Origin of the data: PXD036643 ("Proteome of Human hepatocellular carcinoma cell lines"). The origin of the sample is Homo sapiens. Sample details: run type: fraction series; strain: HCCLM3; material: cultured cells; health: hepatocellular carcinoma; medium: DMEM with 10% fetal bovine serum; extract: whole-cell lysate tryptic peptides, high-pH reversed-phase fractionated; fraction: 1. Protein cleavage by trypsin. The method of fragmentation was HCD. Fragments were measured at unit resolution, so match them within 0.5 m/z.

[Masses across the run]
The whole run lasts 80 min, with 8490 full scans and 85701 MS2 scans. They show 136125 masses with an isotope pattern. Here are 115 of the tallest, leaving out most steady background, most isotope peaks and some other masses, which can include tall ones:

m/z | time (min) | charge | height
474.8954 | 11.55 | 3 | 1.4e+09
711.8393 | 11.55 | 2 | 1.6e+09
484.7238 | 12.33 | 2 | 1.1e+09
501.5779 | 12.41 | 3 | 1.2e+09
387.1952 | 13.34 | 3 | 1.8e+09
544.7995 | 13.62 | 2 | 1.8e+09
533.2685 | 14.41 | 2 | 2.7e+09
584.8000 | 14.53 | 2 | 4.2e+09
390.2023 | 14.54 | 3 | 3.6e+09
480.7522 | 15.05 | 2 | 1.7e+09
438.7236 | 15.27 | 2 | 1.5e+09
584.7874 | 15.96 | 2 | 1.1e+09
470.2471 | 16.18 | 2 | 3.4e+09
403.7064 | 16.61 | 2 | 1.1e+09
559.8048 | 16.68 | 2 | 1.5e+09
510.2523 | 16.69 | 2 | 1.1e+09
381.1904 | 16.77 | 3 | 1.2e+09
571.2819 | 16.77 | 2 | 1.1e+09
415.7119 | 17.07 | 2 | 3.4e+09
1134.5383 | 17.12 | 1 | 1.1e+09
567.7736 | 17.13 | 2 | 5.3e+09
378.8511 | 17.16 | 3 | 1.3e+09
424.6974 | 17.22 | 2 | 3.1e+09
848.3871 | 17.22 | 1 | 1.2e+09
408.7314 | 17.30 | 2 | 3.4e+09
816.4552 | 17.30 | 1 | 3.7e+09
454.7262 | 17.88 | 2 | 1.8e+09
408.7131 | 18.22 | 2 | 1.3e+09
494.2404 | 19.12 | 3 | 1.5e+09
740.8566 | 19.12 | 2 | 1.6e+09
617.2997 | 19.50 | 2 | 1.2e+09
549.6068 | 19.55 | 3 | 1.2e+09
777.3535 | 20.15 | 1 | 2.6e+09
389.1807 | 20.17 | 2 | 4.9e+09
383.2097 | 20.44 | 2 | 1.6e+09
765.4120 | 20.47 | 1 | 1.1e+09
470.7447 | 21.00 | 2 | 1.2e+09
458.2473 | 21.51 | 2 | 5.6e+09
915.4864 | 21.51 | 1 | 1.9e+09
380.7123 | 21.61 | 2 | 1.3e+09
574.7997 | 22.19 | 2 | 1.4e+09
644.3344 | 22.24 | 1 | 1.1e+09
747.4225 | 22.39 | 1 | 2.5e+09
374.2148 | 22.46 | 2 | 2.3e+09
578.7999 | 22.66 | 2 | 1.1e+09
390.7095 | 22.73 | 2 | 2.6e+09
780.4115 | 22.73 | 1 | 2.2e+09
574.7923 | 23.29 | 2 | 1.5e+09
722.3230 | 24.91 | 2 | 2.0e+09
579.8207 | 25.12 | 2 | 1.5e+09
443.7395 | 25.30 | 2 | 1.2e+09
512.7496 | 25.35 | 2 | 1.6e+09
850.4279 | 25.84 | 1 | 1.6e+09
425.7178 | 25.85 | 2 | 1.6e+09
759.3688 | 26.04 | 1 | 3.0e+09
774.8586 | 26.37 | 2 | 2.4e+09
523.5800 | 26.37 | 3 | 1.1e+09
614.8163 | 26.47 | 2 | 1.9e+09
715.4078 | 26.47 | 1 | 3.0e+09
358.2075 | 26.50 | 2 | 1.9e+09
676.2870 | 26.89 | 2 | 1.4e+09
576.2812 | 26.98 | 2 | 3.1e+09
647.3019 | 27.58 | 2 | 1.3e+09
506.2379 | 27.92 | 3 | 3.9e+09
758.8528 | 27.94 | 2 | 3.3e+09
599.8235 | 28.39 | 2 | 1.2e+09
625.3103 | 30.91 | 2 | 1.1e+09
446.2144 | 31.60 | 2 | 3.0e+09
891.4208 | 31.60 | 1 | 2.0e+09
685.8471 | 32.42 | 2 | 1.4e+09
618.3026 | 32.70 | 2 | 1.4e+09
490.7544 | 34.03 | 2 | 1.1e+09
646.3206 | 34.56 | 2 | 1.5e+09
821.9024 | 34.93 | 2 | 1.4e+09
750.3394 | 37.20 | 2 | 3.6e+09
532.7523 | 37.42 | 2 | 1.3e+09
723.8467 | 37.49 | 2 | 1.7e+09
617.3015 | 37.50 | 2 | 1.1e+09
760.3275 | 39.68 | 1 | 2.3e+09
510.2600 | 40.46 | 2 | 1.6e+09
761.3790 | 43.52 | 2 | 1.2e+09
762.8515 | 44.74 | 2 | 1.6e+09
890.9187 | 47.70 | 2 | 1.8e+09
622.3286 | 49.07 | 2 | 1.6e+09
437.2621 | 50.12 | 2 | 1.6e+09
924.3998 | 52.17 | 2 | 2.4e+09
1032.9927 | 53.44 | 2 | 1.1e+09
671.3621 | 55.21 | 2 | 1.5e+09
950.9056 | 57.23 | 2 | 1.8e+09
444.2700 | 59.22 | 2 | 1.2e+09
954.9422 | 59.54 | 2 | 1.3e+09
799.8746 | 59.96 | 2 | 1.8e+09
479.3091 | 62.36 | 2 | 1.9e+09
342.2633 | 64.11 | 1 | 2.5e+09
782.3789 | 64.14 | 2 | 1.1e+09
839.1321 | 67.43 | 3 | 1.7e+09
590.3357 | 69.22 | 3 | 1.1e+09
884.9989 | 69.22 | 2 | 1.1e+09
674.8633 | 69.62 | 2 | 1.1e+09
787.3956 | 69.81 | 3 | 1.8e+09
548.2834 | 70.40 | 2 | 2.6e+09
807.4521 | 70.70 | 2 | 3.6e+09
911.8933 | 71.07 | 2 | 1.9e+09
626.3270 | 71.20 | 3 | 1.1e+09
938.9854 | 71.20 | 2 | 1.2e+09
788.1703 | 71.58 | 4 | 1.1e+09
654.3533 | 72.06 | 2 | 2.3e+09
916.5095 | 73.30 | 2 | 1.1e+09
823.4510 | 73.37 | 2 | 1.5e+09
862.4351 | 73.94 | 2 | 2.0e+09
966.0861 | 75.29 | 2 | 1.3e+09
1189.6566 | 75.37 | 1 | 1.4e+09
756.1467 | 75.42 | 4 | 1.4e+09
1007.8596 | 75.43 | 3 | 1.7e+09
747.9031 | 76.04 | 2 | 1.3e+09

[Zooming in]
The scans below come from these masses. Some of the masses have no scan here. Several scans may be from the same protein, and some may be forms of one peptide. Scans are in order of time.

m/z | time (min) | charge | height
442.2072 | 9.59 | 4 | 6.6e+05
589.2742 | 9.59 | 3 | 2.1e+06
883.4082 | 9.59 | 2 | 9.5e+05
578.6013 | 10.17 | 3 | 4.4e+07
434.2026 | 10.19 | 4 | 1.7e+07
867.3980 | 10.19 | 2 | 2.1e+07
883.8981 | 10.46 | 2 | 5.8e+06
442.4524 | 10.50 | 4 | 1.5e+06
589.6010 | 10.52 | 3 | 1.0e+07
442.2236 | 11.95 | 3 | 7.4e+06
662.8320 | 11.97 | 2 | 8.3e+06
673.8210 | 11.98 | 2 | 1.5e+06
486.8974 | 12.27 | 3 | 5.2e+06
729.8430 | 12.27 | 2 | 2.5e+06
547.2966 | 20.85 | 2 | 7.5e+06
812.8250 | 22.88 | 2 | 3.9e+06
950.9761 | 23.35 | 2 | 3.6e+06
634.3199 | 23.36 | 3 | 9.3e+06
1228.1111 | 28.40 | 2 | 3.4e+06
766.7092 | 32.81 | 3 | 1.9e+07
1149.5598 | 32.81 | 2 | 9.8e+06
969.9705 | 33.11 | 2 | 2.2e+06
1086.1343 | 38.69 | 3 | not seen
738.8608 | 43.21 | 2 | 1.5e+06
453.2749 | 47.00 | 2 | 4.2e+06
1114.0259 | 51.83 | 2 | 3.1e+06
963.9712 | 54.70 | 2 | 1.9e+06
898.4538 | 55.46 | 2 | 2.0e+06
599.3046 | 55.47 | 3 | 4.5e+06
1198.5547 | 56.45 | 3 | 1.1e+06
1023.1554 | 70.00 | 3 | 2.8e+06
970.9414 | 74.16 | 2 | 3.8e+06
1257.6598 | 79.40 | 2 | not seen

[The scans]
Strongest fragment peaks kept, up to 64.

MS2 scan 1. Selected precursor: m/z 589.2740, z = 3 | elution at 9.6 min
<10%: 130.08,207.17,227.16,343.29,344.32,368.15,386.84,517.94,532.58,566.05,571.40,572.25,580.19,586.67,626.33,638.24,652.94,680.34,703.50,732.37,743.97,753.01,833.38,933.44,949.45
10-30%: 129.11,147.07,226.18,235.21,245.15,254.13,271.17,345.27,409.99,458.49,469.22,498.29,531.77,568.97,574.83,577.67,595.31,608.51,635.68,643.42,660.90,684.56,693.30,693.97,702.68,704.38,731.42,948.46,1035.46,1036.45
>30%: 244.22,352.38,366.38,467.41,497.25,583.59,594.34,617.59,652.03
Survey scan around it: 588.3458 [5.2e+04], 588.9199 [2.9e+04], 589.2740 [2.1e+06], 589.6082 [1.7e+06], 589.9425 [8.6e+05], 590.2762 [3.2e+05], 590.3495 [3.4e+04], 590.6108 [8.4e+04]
Peak identities:
  147.07 y1 +K
  244.22 y2 +P
  345.27 y3 +T
  704.38 y7
  833.38 y8 +E
  948.46 y9 +D
  1035.46 y10 +S
  586.67 y11++ +H
  271.17 b2 +NR
  368.15 b3 +P
  497.25 b4 +E
  594.34 b5 +P
  731.42 b6 +H
  366.38 b6++
  409.99 b7++ +S
  933.44 b8 +D
  467.41 b8++
  531.77 b9++ +E
  617.59 b11++ +NG
  660.90 b12++ +S
  129.11 y1-H2O
  226.18 y2-H2O
  572.25 y6-H2O
  626.33 y12-H2O++
  254.13 b2-NH3
  608.51 b11-H2O++
  652.03 b12-H2O++
  753.01 b14-H2O++
  583.59 parent-H2O+++
  498.29 b4 13C
  595.31 b5 13C
  732.37 b6 13C
  949.45 y9 13C
  1036.45 y10 13C
Suggested sequence: NRPEPHSDENGSTTPK
Estimated confidence: confident
Protein: CCAAT/enhancer-binding protein zeta (CEBPZ, Q03701)

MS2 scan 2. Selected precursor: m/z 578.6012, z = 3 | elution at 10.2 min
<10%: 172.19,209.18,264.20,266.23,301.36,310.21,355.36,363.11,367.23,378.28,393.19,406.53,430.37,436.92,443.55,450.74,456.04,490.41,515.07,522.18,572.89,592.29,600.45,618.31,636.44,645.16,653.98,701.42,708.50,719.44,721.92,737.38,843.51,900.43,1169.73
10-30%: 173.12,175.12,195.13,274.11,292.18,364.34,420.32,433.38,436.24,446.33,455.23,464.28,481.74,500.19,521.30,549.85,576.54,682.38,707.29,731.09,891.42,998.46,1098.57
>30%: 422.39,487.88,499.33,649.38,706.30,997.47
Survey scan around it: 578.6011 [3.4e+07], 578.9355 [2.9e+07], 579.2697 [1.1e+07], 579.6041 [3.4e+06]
Peak identities:
  175.12 y1 +R
  420.32 y4 +SSA
  521.30 y5 +T
  592.29 y6 +A
  649.38 y7 +G
  706.30 y8 +G
  843.51 y9 +H
  422.39 y9++
  900.43 y10 +G
  450.74 y10++
  997.47 y11 +P
  499.33 y11++
  1098.57 y12 +T
  549.85 y12++
  653.98 y14++ +HA
  436.24 y14+++
  682.38 y15++ +G
  455.23 y15+++
  731.09 y16++ +P
  487.88 y16+++
  173.12 b2 +GD
  274.11 b3 +T
  737.38 b8
  891.42 b10 +PG
  446.33 b10++
  701.42 b16++
  490.41 y11-H2O++
  721.92 y16-H2O++
  618.31 b7-H2O
  572.89 parent-H2O+++
  522.18 y5 13C
  707.29 y8 13C
  998.46 y11 13C
Suggested sequence: GDTPGHATPGHGGATSSAR
Estimated confidence: confident
Protein: Splicing factor 3B subunit 1 (SF3B1, O75533)

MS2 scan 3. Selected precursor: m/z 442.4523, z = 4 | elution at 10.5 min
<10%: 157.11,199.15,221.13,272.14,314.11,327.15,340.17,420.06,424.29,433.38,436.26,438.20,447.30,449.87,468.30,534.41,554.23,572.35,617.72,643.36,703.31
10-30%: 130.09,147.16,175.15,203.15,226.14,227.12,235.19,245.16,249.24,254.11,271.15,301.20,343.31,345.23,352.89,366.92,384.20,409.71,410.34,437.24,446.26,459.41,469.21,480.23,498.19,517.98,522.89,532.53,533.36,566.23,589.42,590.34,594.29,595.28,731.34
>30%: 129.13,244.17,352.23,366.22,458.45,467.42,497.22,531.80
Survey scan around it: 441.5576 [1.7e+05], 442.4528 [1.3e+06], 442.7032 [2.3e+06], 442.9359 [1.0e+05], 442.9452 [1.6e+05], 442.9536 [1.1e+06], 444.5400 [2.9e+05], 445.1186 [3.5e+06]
Compared with scan 1, this peptide measures about 0.98 Da heavier. Shared peaks include that scan's b5, b6, b6++, b9++, b11++, y1, y2 and y3.
Peak identities:
  147.16 y1 +K
  244.17 y2 +P
  345.23 y3 +T
  446.26 y4 +T
  533.36 y5 +S
  590.34 y6 +G
  271.15 b2 +NR
  497.22 b4 +PE
  249.24 b4++
  594.29 b5 +P
  731.34 b6 +H
  366.22 b6++
  531.80 b9++ +SDE
  589.42 b10++ +N(+0.98)
  617.72 b11++ +G
  129.13 y1-H2O
  226.14 y2-H2O
  327.15 y3-H2O
  254.11 b2-NH3
  480.23 b4-NH3
  458.45 b8-H2O++
  340.17 a3
  467.42 b8++ or y13+++
  498.19 b4 13C
  534.41 y5 13C
  595.28 b5 13C
Suggested sequence: NRPEPHSDEN(+0.98)GSTTPK
Estimated confidence: fairly confident
Protein: CCAAT/enhancer-binding protein zeta (CEBPZ, Q03701)

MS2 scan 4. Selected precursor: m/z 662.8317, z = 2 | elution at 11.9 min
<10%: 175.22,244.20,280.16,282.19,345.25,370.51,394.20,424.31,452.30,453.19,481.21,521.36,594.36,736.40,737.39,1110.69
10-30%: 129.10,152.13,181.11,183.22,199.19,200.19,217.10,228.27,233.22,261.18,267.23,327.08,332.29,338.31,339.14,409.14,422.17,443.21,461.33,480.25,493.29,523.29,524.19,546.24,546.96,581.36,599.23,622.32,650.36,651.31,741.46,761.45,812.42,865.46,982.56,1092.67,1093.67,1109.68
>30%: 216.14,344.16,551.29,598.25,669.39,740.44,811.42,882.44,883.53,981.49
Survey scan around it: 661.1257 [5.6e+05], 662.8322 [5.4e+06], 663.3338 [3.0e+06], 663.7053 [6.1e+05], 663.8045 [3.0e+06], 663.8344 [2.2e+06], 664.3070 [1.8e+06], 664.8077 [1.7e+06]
Peak identities:
  261.18 y2 +NK
  332.29 y3 +A
  461.33 y4 +E
  598.25 y5 +H
  669.39 y6 +A
  740.44 y7 +A
  811.42 y8 +A
  882.44 y9 +A
  981.49 y10 +V
  1109.68 y11 +Q
  216.14 b2 +SQ
  344.16 b3 +Q
  443.21 b4 +V
  129.10 y1-H2O
  865.46 y9-NH3
  327.08 b3-NH3
  599.23 y5 13C
  741.46 y7 13C
  812.42 y8 13C
  883.53 y9 13C
  982.56 y10 13C
  1110.69 y11 13C
Suggested sequence: SQQVAAAAHEANK
Estimated confidence: confident
Protein: Nucleosome-remodeling factor subunit BPTF (BPTF, Q12830)

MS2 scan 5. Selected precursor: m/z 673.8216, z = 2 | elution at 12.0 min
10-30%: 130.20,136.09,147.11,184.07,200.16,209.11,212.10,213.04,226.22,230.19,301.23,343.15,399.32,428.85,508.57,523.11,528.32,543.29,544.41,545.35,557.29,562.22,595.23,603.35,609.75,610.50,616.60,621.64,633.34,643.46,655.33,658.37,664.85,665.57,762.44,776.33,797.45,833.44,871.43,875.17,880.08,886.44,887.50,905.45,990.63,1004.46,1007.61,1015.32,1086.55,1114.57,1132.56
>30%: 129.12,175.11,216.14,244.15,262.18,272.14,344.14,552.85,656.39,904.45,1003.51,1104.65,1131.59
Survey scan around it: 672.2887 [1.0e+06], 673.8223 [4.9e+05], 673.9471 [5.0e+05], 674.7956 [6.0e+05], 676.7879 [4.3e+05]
Against scan 4, this peptide measures about 21.98 Da heavier. Recurring here: that scan's b2 and b3. Shifted by that mass: that scan's y7 to 762.44, y8 to 833.44, y9 to 904.45, y10 to 1003.51, y11 to 1131.59.
Peak identities:
  147.11 y1 +K
  762.44 y7
  833.44 y8 +A
  904.45 y9 +A
  1003.51 y10 +V
  1131.59 y11 +Q
  216.14 b2 +SQ
  344.14 b3 +Q
  656.39 b7
  1086.55 b11
  129.12 y1-H2O
  244.15 y2-NH3
  886.44 y9-H2O
  1114.57 y11-NH3
  557.29 a6 or y11-H2O++
  664.85 parent-H2O++
  905.45 y9 13C
  1004.46 y10 13C
  1132.56 y11 13C
Suggested sequence: SQQVAAAAHEANK, carrying a sodium ion in place of a proton (+21.982 Da) at an undetermined site
Estimated confidence: fairly confident
Protein: Nucleosome-remodeling factor subunit BPTF (BPTF, Q12830)

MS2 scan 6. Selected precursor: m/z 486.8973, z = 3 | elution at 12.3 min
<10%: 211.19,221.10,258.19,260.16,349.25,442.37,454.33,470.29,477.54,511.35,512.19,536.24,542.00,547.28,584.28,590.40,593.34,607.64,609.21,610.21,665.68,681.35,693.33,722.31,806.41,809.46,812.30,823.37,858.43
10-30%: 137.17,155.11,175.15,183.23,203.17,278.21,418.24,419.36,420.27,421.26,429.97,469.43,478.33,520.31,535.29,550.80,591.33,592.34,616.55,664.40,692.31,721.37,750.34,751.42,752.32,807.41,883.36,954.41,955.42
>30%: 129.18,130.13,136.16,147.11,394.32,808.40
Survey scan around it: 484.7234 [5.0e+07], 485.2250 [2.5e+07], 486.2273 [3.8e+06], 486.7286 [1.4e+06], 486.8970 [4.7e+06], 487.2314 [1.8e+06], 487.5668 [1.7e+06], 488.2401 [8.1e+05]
Peak identities:
  147.11 y1 +K
  278.21 y2 +M
  349.25 y3 +A
  175.15 y3++
  420.27 y4 +A
  535.29 y5 +D
  664.40 y6 +E
  721.37 y7 +G
  858.43 y8 +H
  429.97 y8++
  550.80 y11++ +AGN
  616.55 y12++ +M
  520.31 b10++
  591.33 b12++ +AA
  129.18 y1-H2O
  954.41 y9-H2O
  584.28 b6-NH3
  511.35 b10-H2O++
  722.31 y7 13C
  955.42 y9-H2O 13C
Suggested sequence: KVMAGNHGEDAAMK
Estimated confidence: confident
Protein: Late secretory pathway protein AVL9 homolog (AVL9, Q8NBF6)

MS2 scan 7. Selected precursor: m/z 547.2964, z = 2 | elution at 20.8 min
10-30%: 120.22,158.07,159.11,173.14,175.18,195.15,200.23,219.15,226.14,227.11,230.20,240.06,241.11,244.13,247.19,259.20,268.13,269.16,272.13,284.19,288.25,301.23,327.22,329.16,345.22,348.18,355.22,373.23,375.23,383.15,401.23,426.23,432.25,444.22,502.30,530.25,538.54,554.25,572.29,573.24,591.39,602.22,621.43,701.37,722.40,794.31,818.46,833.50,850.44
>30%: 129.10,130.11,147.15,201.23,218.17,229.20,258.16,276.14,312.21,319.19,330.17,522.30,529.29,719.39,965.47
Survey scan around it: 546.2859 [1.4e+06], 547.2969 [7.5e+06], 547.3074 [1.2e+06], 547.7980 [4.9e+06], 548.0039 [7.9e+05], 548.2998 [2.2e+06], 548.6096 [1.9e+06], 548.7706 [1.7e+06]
Peak identities:
  147.15 y1 +K
  276.14 y2 +E
  375.23 y3 +V
  965.47 y8
  200.23 b2 +QA
  591.39 b5 +YVE
  719.39 b6 +K
  818.46 b7 +V
  129.10 y1-H2O
  258.16 y2-H2O
  345.22 b3-H2O
  444.22 b4-H2O
  701.37 b6-H2O
  538.54 parent-H2O++
Suggested sequence: QAYVEKVEK
Estimated confidence: confident
Protein: Angiomotin-like protein 1 (AMOTL1, Q8IY63)

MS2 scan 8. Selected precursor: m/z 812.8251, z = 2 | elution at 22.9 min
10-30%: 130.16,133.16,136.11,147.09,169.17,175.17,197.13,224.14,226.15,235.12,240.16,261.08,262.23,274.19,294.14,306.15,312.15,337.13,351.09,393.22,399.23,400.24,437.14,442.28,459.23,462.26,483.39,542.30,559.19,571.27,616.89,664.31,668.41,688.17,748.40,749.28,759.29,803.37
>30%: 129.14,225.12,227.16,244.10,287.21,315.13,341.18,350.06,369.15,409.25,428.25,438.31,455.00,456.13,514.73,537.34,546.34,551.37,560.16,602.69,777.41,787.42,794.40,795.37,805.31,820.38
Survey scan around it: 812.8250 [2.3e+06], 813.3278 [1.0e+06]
Peak identities:
  133.16 y1 +N
  393.22 y3 +ME
  820.38 y7
  369.15 b4
  456.13 b5 +S
  668.41 b7 +PD
  805.31 b8 +H
Suggested sequence: GSSHSPDHPGC(+57.02)LMEN
Estimated confidence: confident
Protein: Snurportin-1 (SNUPN, O95149)

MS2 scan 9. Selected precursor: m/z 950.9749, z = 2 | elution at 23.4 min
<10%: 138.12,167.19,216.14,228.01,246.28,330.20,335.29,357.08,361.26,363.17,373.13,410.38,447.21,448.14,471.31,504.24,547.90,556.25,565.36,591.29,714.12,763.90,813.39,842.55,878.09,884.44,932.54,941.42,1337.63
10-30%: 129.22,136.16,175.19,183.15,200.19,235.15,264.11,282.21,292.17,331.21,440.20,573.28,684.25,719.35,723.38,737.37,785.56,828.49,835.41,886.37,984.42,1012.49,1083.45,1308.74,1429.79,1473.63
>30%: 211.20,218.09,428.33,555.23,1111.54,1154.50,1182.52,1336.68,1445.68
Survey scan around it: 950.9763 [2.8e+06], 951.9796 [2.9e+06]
Peak identities:
  218.09 y2 +AK
  331.21 y3 +L
  428.33 y4 +P
  565.36 y5 +H
  719.35 y7 +PG
  228.01 b2 +AR
  440.20 b4 +PD
  555.23 b5 +D
  684.25 b6 +E
  813.39 b7 +E
  941.42 b9 +GA
  471.31 b9++
  1012.49 b10 +A
  1111.54 b11 +V
  1182.52 b12 +A
  1336.68 b14 +PG
  1473.63 b15 +H
  737.37 b15++
  878.09 b18++ +PLA
  410.38 y4-H2O
  828.49 y17-H2O++
  211.20 b2-NH3
  984.42 a10
  1083.45 a11
  1154.50 a12
  1445.68 a15
  200.19 a2 or y2-H2O
  556.25 b5 13C
  1337.63 b14 13C
Suggested sequence: ARPDDEEGAAVAPGHPLAK
Estimated confidence: confident
Protein: Choline/ethanolamine transporter FLVCR1 (FLVCR1, Q9Y5Y0)

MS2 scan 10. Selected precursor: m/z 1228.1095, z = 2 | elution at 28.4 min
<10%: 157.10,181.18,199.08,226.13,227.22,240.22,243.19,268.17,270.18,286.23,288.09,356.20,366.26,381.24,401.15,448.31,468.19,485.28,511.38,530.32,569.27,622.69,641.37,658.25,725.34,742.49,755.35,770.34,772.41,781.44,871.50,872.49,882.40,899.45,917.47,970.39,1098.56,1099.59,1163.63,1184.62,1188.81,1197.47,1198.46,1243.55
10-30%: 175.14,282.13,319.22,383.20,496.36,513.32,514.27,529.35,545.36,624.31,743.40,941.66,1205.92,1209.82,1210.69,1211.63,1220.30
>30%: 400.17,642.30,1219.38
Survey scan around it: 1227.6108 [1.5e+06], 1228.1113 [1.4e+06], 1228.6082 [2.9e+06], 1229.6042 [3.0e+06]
Peak identities:
  175.14 y1 +R
  400.17 y3 +PQ
  529.35 y4 +E
  658.25 y5 +E
  772.41 y6 +N
  970.39 y8 +VV
  1098.56 y9 +Q
  1211.63 y10 +I
  513.32 b4
  641.37 b5 +K
  770.34 b6 +E
  899.45 b7 +E
  1243.55 b10 +TNE
  157.10 y1-H2O
  286.23 y2-NH3
  383.20 y3-NH3
  755.35 y6-NH3
  268.17 b2-NH3
  366.26 b3-H2O
  496.36 b4-NH3
  624.31 b5-NH3
  882.40 b7-NH3
  356.20 a3
  485.28 a4
  742.49 a6
  401.15 y3 13C
  530.32 y4 13C
  1099.59 y9 13C
Suggested sequence: RQVEKEETNEIQVVNEEPQR picked at isotope +1
Estimated confidence: confident
Protein: Golgi membrane protein 1 (GOLM1, Q8NBJ4)

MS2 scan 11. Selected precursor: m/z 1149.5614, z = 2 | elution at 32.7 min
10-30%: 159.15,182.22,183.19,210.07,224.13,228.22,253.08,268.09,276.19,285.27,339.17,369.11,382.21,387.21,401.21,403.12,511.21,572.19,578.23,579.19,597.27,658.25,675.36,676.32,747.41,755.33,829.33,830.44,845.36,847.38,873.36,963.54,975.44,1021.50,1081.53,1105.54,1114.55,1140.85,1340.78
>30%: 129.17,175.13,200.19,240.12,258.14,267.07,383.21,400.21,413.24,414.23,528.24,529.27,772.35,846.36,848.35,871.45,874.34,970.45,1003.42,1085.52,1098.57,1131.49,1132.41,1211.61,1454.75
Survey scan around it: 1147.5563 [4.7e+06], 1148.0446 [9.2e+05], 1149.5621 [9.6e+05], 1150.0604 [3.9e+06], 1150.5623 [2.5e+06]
Peak identities:
  175.13 y1 +R
  400.21 y3 +PQ
  529.27 y4 +E
  658.25 y5 +E
  772.35 y6 +N
  871.45 y7 +V
  970.45 y8 +V
  1098.57 y9 +Q
  1211.61 y10 +I
  1340.78 y11 +E
  1454.75 y12 +N
  1085.52 y18++
  228.22 b2 +QV
  382.21 y3-H2O
  383.21 y3-NH3
  511.21 y4-H2O
  755.33 y6-NH3
  1081.53 y9-NH3
  210.07 b2-H2O
  339.17 b3-H2O
  597.27 b5-NH3
  200.19 a2
  1140.85 parent-H2O++
  401.21 y3 13C
Suggested sequence: QVEKEETNEIQVVNEEPQR
Estimated confidence: confident
Protein: Golgi membrane protein 1 (GOLM1, Q8NBJ4)

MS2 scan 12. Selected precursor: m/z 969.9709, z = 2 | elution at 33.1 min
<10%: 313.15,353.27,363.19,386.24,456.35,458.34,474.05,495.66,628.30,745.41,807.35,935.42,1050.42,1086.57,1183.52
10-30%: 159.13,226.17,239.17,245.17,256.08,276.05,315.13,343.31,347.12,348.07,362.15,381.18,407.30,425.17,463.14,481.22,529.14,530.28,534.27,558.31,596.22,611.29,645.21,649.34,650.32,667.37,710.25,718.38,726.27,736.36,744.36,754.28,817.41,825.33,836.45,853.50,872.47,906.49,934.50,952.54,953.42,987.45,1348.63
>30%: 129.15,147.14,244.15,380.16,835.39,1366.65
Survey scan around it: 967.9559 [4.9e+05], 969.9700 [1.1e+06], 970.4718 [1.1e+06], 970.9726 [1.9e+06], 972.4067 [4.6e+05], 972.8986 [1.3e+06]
Peak identities:
  147.14 y1 +K
  244.15 y2 +P
  343.31 y3 +V
  458.34 y4 +D
  872.47 y9
  987.45 y10 +N(+0.98)
  1086.57 y11 +V
  380.16 b3 +ELH
  481.22 b4 +T
  667.37 b6 +AD
  754.28 b7 +S
  853.50 b8 +V
  952.54 b9 +V
  129.15 y1-H2O
  362.15 b3-H2O
  534.27 b5-H2O
  649.34 b6-H2O
  736.36 b7-H2O
  835.39 b8-H2O
  934.50 b9-H2O
  1050.42 b10-NH3
  726.27 a7
  226.17 y2-H2O or b2-NH3
  363.19 b3-H2O 13C
  381.18 b3 13C
  836.45 b8-H2O 13C
  935.42 b9-H2O 13C
  953.42 b9 13C
Suggested sequence: ELHTADSVVN(+0.98)GSAQADVPK
Estimated confidence: fairly confident
Protein: Protein KTI12 homolog (KTI12, Q96EK9)

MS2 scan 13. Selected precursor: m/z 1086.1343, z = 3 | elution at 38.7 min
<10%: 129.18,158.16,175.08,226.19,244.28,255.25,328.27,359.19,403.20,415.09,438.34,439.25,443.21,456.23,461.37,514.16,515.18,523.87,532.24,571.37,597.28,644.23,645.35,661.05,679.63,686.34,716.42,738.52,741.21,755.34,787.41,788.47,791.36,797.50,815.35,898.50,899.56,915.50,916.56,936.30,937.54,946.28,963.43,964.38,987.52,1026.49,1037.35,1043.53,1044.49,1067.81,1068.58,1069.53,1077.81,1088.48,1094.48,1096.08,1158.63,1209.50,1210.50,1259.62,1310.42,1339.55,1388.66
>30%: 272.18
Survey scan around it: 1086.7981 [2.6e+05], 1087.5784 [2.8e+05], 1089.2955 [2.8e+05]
Peak identities:
  175.08 y1 +R
  532.24 y5
  716.42 y7 +AL
  787.41 y8 +A
  915.50 y9 +Q
  1043.53 y10 +K
  1158.63 y11 +D
  1388.66 y13 +ET
  456.23 b4
  571.37 b5 +D
  686.34 b6 +D
  963.43 b8 +YN
  1094.48 b9 +M
  1209.50 b10 +D
  791.36 b13++ +ENE
  272.18 y2-H2O
  514.16 y5-H2O
  515.18 y5-NH3
  898.50 y9-NH3
  788.47 y8 13C
  899.56 y9-NH3 13C
  916.56 y9 13C
  964.38 b8 13C
  1044.49 y10 13C
  1210.50 b10 13C
Suggested sequence: LRGEDDYNMDENEAESETDKQAALAGNDR
Estimated confidence: confident
Protein: Golgi membrane protein 1 (GOLM1, Q8NBJ4)

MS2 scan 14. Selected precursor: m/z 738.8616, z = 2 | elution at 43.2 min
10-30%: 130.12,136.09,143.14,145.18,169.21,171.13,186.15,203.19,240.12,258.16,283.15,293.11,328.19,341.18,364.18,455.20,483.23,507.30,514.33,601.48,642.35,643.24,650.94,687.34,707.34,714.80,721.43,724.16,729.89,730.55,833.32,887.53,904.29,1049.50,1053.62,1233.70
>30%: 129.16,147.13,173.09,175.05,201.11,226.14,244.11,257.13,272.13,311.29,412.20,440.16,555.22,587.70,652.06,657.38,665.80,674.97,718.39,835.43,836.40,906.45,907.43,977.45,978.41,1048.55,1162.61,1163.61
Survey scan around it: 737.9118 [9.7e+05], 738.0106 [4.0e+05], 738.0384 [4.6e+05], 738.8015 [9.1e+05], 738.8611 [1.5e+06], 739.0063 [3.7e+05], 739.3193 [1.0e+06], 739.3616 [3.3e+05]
Peak identities:
  175.05 y1 +R
  507.30 y4 +NAF
  707.34 y6 +AE
  835.43 y8 +GA
  906.45 y9 +A
  977.45 y10 +A
  1048.55 y11 +A
  1162.61 y12 +N
  1233.70 y13 +A
  173.09 b2 +TA
  244.11 b3 +A
  642.35 b8
  226.14 b3-H2O
  412.20 b5-NH3
  483.23 b6-NH3
  145.18 a2
  729.89 parent-H2O++
  836.40 y8 13C
  907.43 y9 13C
  978.41 y10 13C
  1049.50 y11 13C
  1163.61 y12 13C
Suggested sequence: TAAANAAAGAAENAFR
Estimated confidence: confident
Protein: Secretory carrier-associated membrane protein 3 (SCAMP3, O14828)

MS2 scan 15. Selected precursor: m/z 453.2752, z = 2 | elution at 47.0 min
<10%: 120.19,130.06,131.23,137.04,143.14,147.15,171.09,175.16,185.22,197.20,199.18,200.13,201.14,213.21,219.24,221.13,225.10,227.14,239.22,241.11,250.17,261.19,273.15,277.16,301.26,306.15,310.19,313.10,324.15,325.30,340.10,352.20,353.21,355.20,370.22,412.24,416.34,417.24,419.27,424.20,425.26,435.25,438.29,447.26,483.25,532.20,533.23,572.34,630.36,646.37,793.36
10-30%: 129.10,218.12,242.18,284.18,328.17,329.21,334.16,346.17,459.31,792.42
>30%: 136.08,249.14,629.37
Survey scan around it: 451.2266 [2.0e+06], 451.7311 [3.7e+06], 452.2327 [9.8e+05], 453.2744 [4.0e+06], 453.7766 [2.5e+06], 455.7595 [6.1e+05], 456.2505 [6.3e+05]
Peak identities:
  147.15 y1 +K
  218.12 y2 +A
  346.17 y3 +Q
  459.31 y4 +L
  572.34 y5 +L
  629.37 y6 +G
  792.42 y7 +Y
  277.16 b2 +LY
  334.16 b3 +G
  447.26 b4 +L
  129.10 y1-H2O
  200.13 y2-H2O
  328.17 y3-H2O
  329.21 y3-NH3
  249.14 a2
  306.15 a3
  419.27 a4
  136.08 imm Y
  630.36 y6 13C
  793.36 y7 13C
Suggested sequence: LYGLLQAK
Estimated confidence: confident
Protein: Late secretory pathway protein AVL9 homolog (AVL9, Q8NBF6)

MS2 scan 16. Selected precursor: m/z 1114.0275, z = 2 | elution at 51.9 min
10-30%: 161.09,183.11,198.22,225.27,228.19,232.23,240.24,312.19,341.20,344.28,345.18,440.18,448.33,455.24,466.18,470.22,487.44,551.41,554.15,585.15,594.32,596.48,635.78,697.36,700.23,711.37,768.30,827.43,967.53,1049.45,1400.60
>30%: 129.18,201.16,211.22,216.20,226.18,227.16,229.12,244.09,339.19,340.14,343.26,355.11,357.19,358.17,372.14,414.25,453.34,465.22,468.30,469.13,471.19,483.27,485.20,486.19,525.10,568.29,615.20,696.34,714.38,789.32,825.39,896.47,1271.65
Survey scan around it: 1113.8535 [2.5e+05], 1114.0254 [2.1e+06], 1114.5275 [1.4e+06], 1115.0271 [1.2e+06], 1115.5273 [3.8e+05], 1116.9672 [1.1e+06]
Peak identities:
  161.09 y2 +AA
  789.32 y9
  1271.65 y13
  1400.60 y14 +E
  1049.45 y20++
  229.12 b2 +EV
  358.17 b3 +E
  471.19 b4 +L
  585.15 b5 +N
  714.38 b6 +E
  827.43 b7 +L
  340.14 b3-H2O
  568.29 b5-NH3
  696.34 b6-H2O
  201.16 a2
Suggested sequence: EVELNELEPEKQPMNAASGAA
Estimated confidence: confident
Protein: Amino acid transporter heavy chain SLC3A2 (SLC3A2, P08195)

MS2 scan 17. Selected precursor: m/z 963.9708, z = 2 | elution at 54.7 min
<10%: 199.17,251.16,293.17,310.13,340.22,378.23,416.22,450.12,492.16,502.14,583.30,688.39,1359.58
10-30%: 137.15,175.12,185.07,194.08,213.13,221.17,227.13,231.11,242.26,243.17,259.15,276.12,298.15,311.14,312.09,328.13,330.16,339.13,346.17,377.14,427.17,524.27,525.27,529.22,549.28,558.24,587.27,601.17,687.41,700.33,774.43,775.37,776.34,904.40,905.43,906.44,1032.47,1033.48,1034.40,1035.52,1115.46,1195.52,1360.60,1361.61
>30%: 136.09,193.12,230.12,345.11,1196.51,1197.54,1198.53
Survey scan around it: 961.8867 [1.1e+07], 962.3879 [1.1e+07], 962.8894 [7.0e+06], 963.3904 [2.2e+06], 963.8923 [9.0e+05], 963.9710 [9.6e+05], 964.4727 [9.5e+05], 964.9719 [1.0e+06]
Peak identities:
  230.12 y2 +PN
  345.11 y3 +D
  243.17 b2 +NQ
  601.17 b5 +KDD
  700.33 b6 +V
  1115.46 b10
  213.13 y2-NH3
  328.13 y3-NH3
  583.30 b5-H2O
Suggested sequence: NQKDDVAQTDLLQIDPN
Estimated confidence: fairly confident
Protein: Amino acid transporter heavy chain SLC3A2 (SLC3A2, P08195)

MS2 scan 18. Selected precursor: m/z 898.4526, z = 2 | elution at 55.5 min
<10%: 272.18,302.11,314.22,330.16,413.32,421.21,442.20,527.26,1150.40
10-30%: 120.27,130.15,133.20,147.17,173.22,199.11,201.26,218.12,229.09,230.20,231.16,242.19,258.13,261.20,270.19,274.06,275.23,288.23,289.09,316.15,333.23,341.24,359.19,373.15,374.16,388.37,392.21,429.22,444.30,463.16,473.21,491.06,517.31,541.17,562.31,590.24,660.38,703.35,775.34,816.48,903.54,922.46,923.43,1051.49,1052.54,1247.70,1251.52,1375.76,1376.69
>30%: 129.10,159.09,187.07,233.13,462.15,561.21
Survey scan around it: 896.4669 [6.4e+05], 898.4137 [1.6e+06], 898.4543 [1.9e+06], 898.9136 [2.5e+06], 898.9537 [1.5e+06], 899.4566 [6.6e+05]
Peak identities:
  147.17 y1 +K
  388.37 y3 +LK
  517.31 y4 +E
  703.35 y5 +W
  816.48 y6 +L
  903.54 y7 +S
  1247.70 y10 +ENT
  1375.76 y12 +GA
  261.20 b2 +LF
  421.21 b3 +C(+57.02)
  129.10 y1-H2O
  258.13 y2-NH3
  660.38 b6-H2O
  775.34 b7-NH3
  233.13 a2
  120.27 imm F
  159.09 imm W
  1376.69 y12 13C
Suggested sequence: LFC(+57.02)GAENTSLWELKK
Estimated confidence: confident
Protein: CCAAT/enhancer-binding protein zeta (CEBPZ, Q03701)

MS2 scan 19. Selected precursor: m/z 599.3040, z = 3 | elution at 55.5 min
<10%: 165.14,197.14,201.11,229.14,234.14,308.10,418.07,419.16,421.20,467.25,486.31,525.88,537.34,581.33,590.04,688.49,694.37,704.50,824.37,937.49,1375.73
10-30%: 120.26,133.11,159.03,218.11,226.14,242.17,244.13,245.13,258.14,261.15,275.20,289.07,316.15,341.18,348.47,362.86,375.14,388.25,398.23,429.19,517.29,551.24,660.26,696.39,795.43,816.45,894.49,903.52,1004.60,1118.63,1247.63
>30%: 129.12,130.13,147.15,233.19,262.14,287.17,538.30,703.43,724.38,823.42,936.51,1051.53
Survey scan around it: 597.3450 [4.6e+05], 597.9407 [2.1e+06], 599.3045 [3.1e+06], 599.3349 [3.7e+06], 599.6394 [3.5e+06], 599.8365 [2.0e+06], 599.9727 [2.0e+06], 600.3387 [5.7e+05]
Same neutral mass as scan 18, in a different charge state and at about the same time. Shared peaks include that scan's y1, y3, y4, y5, y6, y7, y10 and y12.
Peak identities:
  147.15 y1 +K
  275.20 y2 +K
  388.25 y3 +L
  517.29 y4 +E
  703.43 y5 +W
  816.45 y6 +L
  903.52 y7 +S
  1004.60 y8 +T
  1118.63 y9 +N
  1247.63 y10 +E
  1375.73 y12 +GA
  688.49 y12++
  261.15 b2 +LF
  421.20 b3 +C(+57.02)
  129.12 y1-H2O
  258.14 y2-NH3
  538.30 b10-H2O++
  233.19 a2
  660.26 b6-H2O or y11++
  159.03 imm W
  704.50 y5 13C
Suggested sequence: LFC(+57.02)GAENTSLWELKK
Estimated confidence: confident
Protein: CCAAT/enhancer-binding protein zeta (CEBPZ, Q03701)

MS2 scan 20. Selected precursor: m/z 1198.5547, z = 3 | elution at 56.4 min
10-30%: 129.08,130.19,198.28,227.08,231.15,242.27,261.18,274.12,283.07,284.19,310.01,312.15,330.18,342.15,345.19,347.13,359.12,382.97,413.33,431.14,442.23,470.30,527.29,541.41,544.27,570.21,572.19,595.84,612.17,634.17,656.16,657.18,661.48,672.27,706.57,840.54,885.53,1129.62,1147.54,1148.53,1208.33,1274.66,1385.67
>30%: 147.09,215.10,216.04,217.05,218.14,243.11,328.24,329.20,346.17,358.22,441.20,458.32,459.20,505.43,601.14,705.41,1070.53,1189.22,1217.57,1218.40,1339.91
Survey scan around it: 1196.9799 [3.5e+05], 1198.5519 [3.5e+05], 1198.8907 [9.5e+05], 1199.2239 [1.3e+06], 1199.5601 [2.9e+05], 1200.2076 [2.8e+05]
Peak identities:
  147.09 y1 +K
  218.14 y2 +A
  505.43 y5 +GTE
  705.41 y7 +AE
  1147.54 y11
  1189.22 y22++
  1339.91 y25++ +MLG
  243.11 b2 +IE
  358.22 b3 +D
  459.20 b4 +T
  572.19 b5 +I
  129.08 y1-H2O
  1385.67 y13-NH3
  441.20 b4-H2O
  215.10 a2
  544.27 a5
  431.14 y4-NH3 or a4
  634.17 y6 or y18-H2O+++
  1129.62 y21-H2O++ or y11-H2O
  1217.57 b11 or y23++
Suggested sequence: IEDTIQSEMLGTQETEVEASRVPESEAEGTEAK
Estimated confidence: fairly confident
Protein: EH domain-binding protein 1-like protein 1 (EHBP1L1, Q8N3D4)

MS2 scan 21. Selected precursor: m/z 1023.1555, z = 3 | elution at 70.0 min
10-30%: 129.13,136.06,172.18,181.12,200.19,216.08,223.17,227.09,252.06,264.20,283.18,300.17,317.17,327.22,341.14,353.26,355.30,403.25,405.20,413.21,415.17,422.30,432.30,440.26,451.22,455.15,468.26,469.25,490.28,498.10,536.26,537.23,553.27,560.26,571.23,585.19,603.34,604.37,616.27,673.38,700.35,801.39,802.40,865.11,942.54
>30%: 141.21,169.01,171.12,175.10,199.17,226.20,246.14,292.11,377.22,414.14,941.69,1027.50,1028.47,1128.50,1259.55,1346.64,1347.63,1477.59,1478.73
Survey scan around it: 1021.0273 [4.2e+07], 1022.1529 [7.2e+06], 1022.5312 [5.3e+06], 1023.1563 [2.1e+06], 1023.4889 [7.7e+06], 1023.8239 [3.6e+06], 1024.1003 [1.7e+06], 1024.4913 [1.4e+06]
Peak identities:
  175.10 y1 +R
  181.12 y2++ +W
  432.30 y3 +A
  560.26 y4 +Q
  673.38 y5 +L
  801.39 y6 +Q
  1027.50 y8 +PE
  1128.50 y9 +T
  1259.55 y10 +M
  1346.64 y11 +S
  941.69 y16++
  171.12 b2 +IG
  440.26 b5 +TPA
  571.23 b6 +M
  414.14 y3-H2O
  422.30 b5-H2O
  553.27 b6-H2O
  341.14 a4
  1028.47 y8 13C
  1347.63 y11 13C
Suggested sequence: IGTPAMNMATPTPGHIMSMTPEQLQAWR
Estimated confidence: confident
Protein: Splicing factor 3B subunit 1 (SF3B1, O75533)

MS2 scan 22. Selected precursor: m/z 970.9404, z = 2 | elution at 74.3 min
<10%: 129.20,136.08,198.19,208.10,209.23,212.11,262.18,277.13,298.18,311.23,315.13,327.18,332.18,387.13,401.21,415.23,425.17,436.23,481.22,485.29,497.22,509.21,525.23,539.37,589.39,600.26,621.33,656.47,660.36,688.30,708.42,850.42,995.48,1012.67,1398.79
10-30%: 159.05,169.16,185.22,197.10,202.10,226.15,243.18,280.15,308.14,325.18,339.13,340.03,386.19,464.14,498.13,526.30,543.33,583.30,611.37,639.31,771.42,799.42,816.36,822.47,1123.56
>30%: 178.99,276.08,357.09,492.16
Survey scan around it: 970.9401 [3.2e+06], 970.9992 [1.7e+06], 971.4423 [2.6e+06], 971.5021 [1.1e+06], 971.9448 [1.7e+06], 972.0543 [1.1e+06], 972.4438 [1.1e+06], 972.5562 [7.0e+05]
Peak identities:
  178.99 y1 +C(+57.02)
  276.08 y2 +P
  600.26 y5 +PVQ
  1398.79 y12
  243.18 b2 +QN
  357.09 b3 +N
  543.33 b4 +W
  850.42 b7 +PPL
  386.19 y3-H2O
  485.29 y4-H2O
  583.30 y5-NH3
  226.15 b2-NH3
  339.13 b3-H2O
  340.03 b3-NH3
  525.23 b4-H2O
  526.30 b4-NH3
  822.47 a7
  159.05 imm W
Suggested sequence: QNNWPPLPSFC(+57.02)PVQPC(+57.02)
Estimated confidence: fairly confident
Protein: Secretory carrier-associated membrane protein 3 (SCAMP3, O14828)

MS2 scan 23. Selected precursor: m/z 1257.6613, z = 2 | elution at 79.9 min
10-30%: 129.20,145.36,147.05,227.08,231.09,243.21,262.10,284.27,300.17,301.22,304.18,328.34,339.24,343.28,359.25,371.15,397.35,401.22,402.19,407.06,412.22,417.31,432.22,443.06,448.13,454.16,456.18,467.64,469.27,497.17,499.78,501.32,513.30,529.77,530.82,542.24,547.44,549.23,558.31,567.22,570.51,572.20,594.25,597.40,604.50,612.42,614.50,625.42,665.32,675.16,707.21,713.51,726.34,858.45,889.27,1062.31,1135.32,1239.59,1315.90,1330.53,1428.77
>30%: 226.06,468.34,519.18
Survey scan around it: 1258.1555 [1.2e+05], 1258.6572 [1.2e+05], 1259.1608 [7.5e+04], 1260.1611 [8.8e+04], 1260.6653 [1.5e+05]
Peak identities: no assignments
Suggested sequence: unassigned

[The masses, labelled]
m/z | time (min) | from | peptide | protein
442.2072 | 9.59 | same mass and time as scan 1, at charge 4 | NRPEPHSDENGSTTPK | CEBPZ
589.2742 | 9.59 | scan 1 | NRPEPHSDENGSTTPK | CEBPZ
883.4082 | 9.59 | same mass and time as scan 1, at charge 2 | NRPEPHSDENGSTTPK | CEBPZ
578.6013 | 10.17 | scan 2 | GDTPGHATPGHGGATSSAR | SF3B1
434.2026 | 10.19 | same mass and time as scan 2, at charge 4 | GDTPGHATPGHGGATSSAR | SF3B1
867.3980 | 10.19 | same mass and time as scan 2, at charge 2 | GDTPGHATPGHGGATSSAR | SF3B1
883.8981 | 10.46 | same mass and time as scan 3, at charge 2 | NRPEPHSDEN(+0.98)GSTTPK | CEBPZ
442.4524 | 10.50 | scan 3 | NRPEPHSDEN(+0.98)GSTTPK | CEBPZ
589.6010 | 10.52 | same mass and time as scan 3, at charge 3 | NRPEPHSDEN(+0.98)GSTTPK | CEBPZ
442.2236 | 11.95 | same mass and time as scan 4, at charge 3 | SQQVAAAAHEANK | BPTF
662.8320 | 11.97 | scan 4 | SQQVAAAAHEANK | BPTF
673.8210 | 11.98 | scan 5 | SQQVAAAAHEANK + a sodium ion in place of a proton (+21.982 Da) (site open) | BPTF
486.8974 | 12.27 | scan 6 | KVMAGNHGEDAAMK | AVL9
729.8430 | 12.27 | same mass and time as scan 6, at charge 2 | KVMAGNHGEDAAMK | AVL9
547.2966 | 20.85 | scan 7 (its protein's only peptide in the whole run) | QAYVEKVEK | AMOTL1 (rests on one peptide)
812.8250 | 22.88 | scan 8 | GSSHSPDHPGC(+57.02)LMEN | SNUPN
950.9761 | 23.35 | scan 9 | ARPDDEEGAAVAPGHPLAK | FLVCR1
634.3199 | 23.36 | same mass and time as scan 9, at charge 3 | ARPDDEEGAAVAPGHPLAK | FLVCR1
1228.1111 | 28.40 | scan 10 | RQVEKEETNEIQVVNEEPQR picked at isotope +1 | GOLM1
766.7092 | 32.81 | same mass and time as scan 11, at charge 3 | QVEKEETNEIQVVNEEPQR | GOLM1
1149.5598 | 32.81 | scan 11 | QVEKEETNEIQVVNEEPQR | GOLM1
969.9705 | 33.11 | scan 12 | ELHTADSVVN(+0.98)GSAQADVPK | KTI12
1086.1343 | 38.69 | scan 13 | LRGEDDYNMDENEAESETDKQAALAGNDR | GOLM1
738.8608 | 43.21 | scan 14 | TAAANAAAGAAENAFR | SCAMP3
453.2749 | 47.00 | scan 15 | LYGLLQAK | AVL9
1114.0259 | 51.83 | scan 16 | EVELNELEPEKQPMNAASGAA | SLC3A2
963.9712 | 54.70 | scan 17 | NQKDDVAQTDLLQIDPN | SLC3A2
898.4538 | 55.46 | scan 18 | LFC(+57.02)GAENTSLWELKK | CEBPZ
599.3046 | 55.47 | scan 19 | LFC(+57.02)GAENTSLWELKK | CEBPZ
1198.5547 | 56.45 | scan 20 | IEDTIQSEMLGTQETEVEASRVPESEAEGTEAK | EHBP1L1
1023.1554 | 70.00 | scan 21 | IGTPAMNMATPTPGHIMSMTPEQLQAWR | SF3B1
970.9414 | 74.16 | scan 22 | QNNWPPLPSFC(+57.02)PVQPC(+57.02) | SCAMP3
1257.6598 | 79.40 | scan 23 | unassigned | -

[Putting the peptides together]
- Scans 1, 3, 18 and 19: 2 peptides of CCAAT/enhancer-binding protein zeta (CEBPZ, Q03701). These scans cover residues 143-158 and 704-718 of its 1054 residues.
- Scans 2 and 21: 2 peptides of Splicing factor 3B subunit 1 (SF3B1, O75533). These scans cover residues 271-289 and 360-387 of its 1304 residues.
- Scans 6 and 15: 2 peptides of Late secretory pathway protein AVL9 homolog (AVL9, Q8NBF6). These scans cover residues 126-133 and 279-292 of its 648 residues.
- Scans 10, 11 and 13: 3 peptides of Golgi membrane protein 1 (GOLM1, Q8NBJ4). These scans cover residues 248-267 and 345-373 of its 401 residues.
- Scans 14 and 22: 2 peptides of Secretory carrier-associated membrane protein 3 (SCAMP3, O14828). These scans cover residues 132-147 and 330-345 of its 347 residues.
- Scans 16 and 17: 2 peptides of Amino acid transporter heavy chain SLC3A2 (SLC3A2, P08195). These scans cover residues 112-132 and 267-283 of its 630 residues.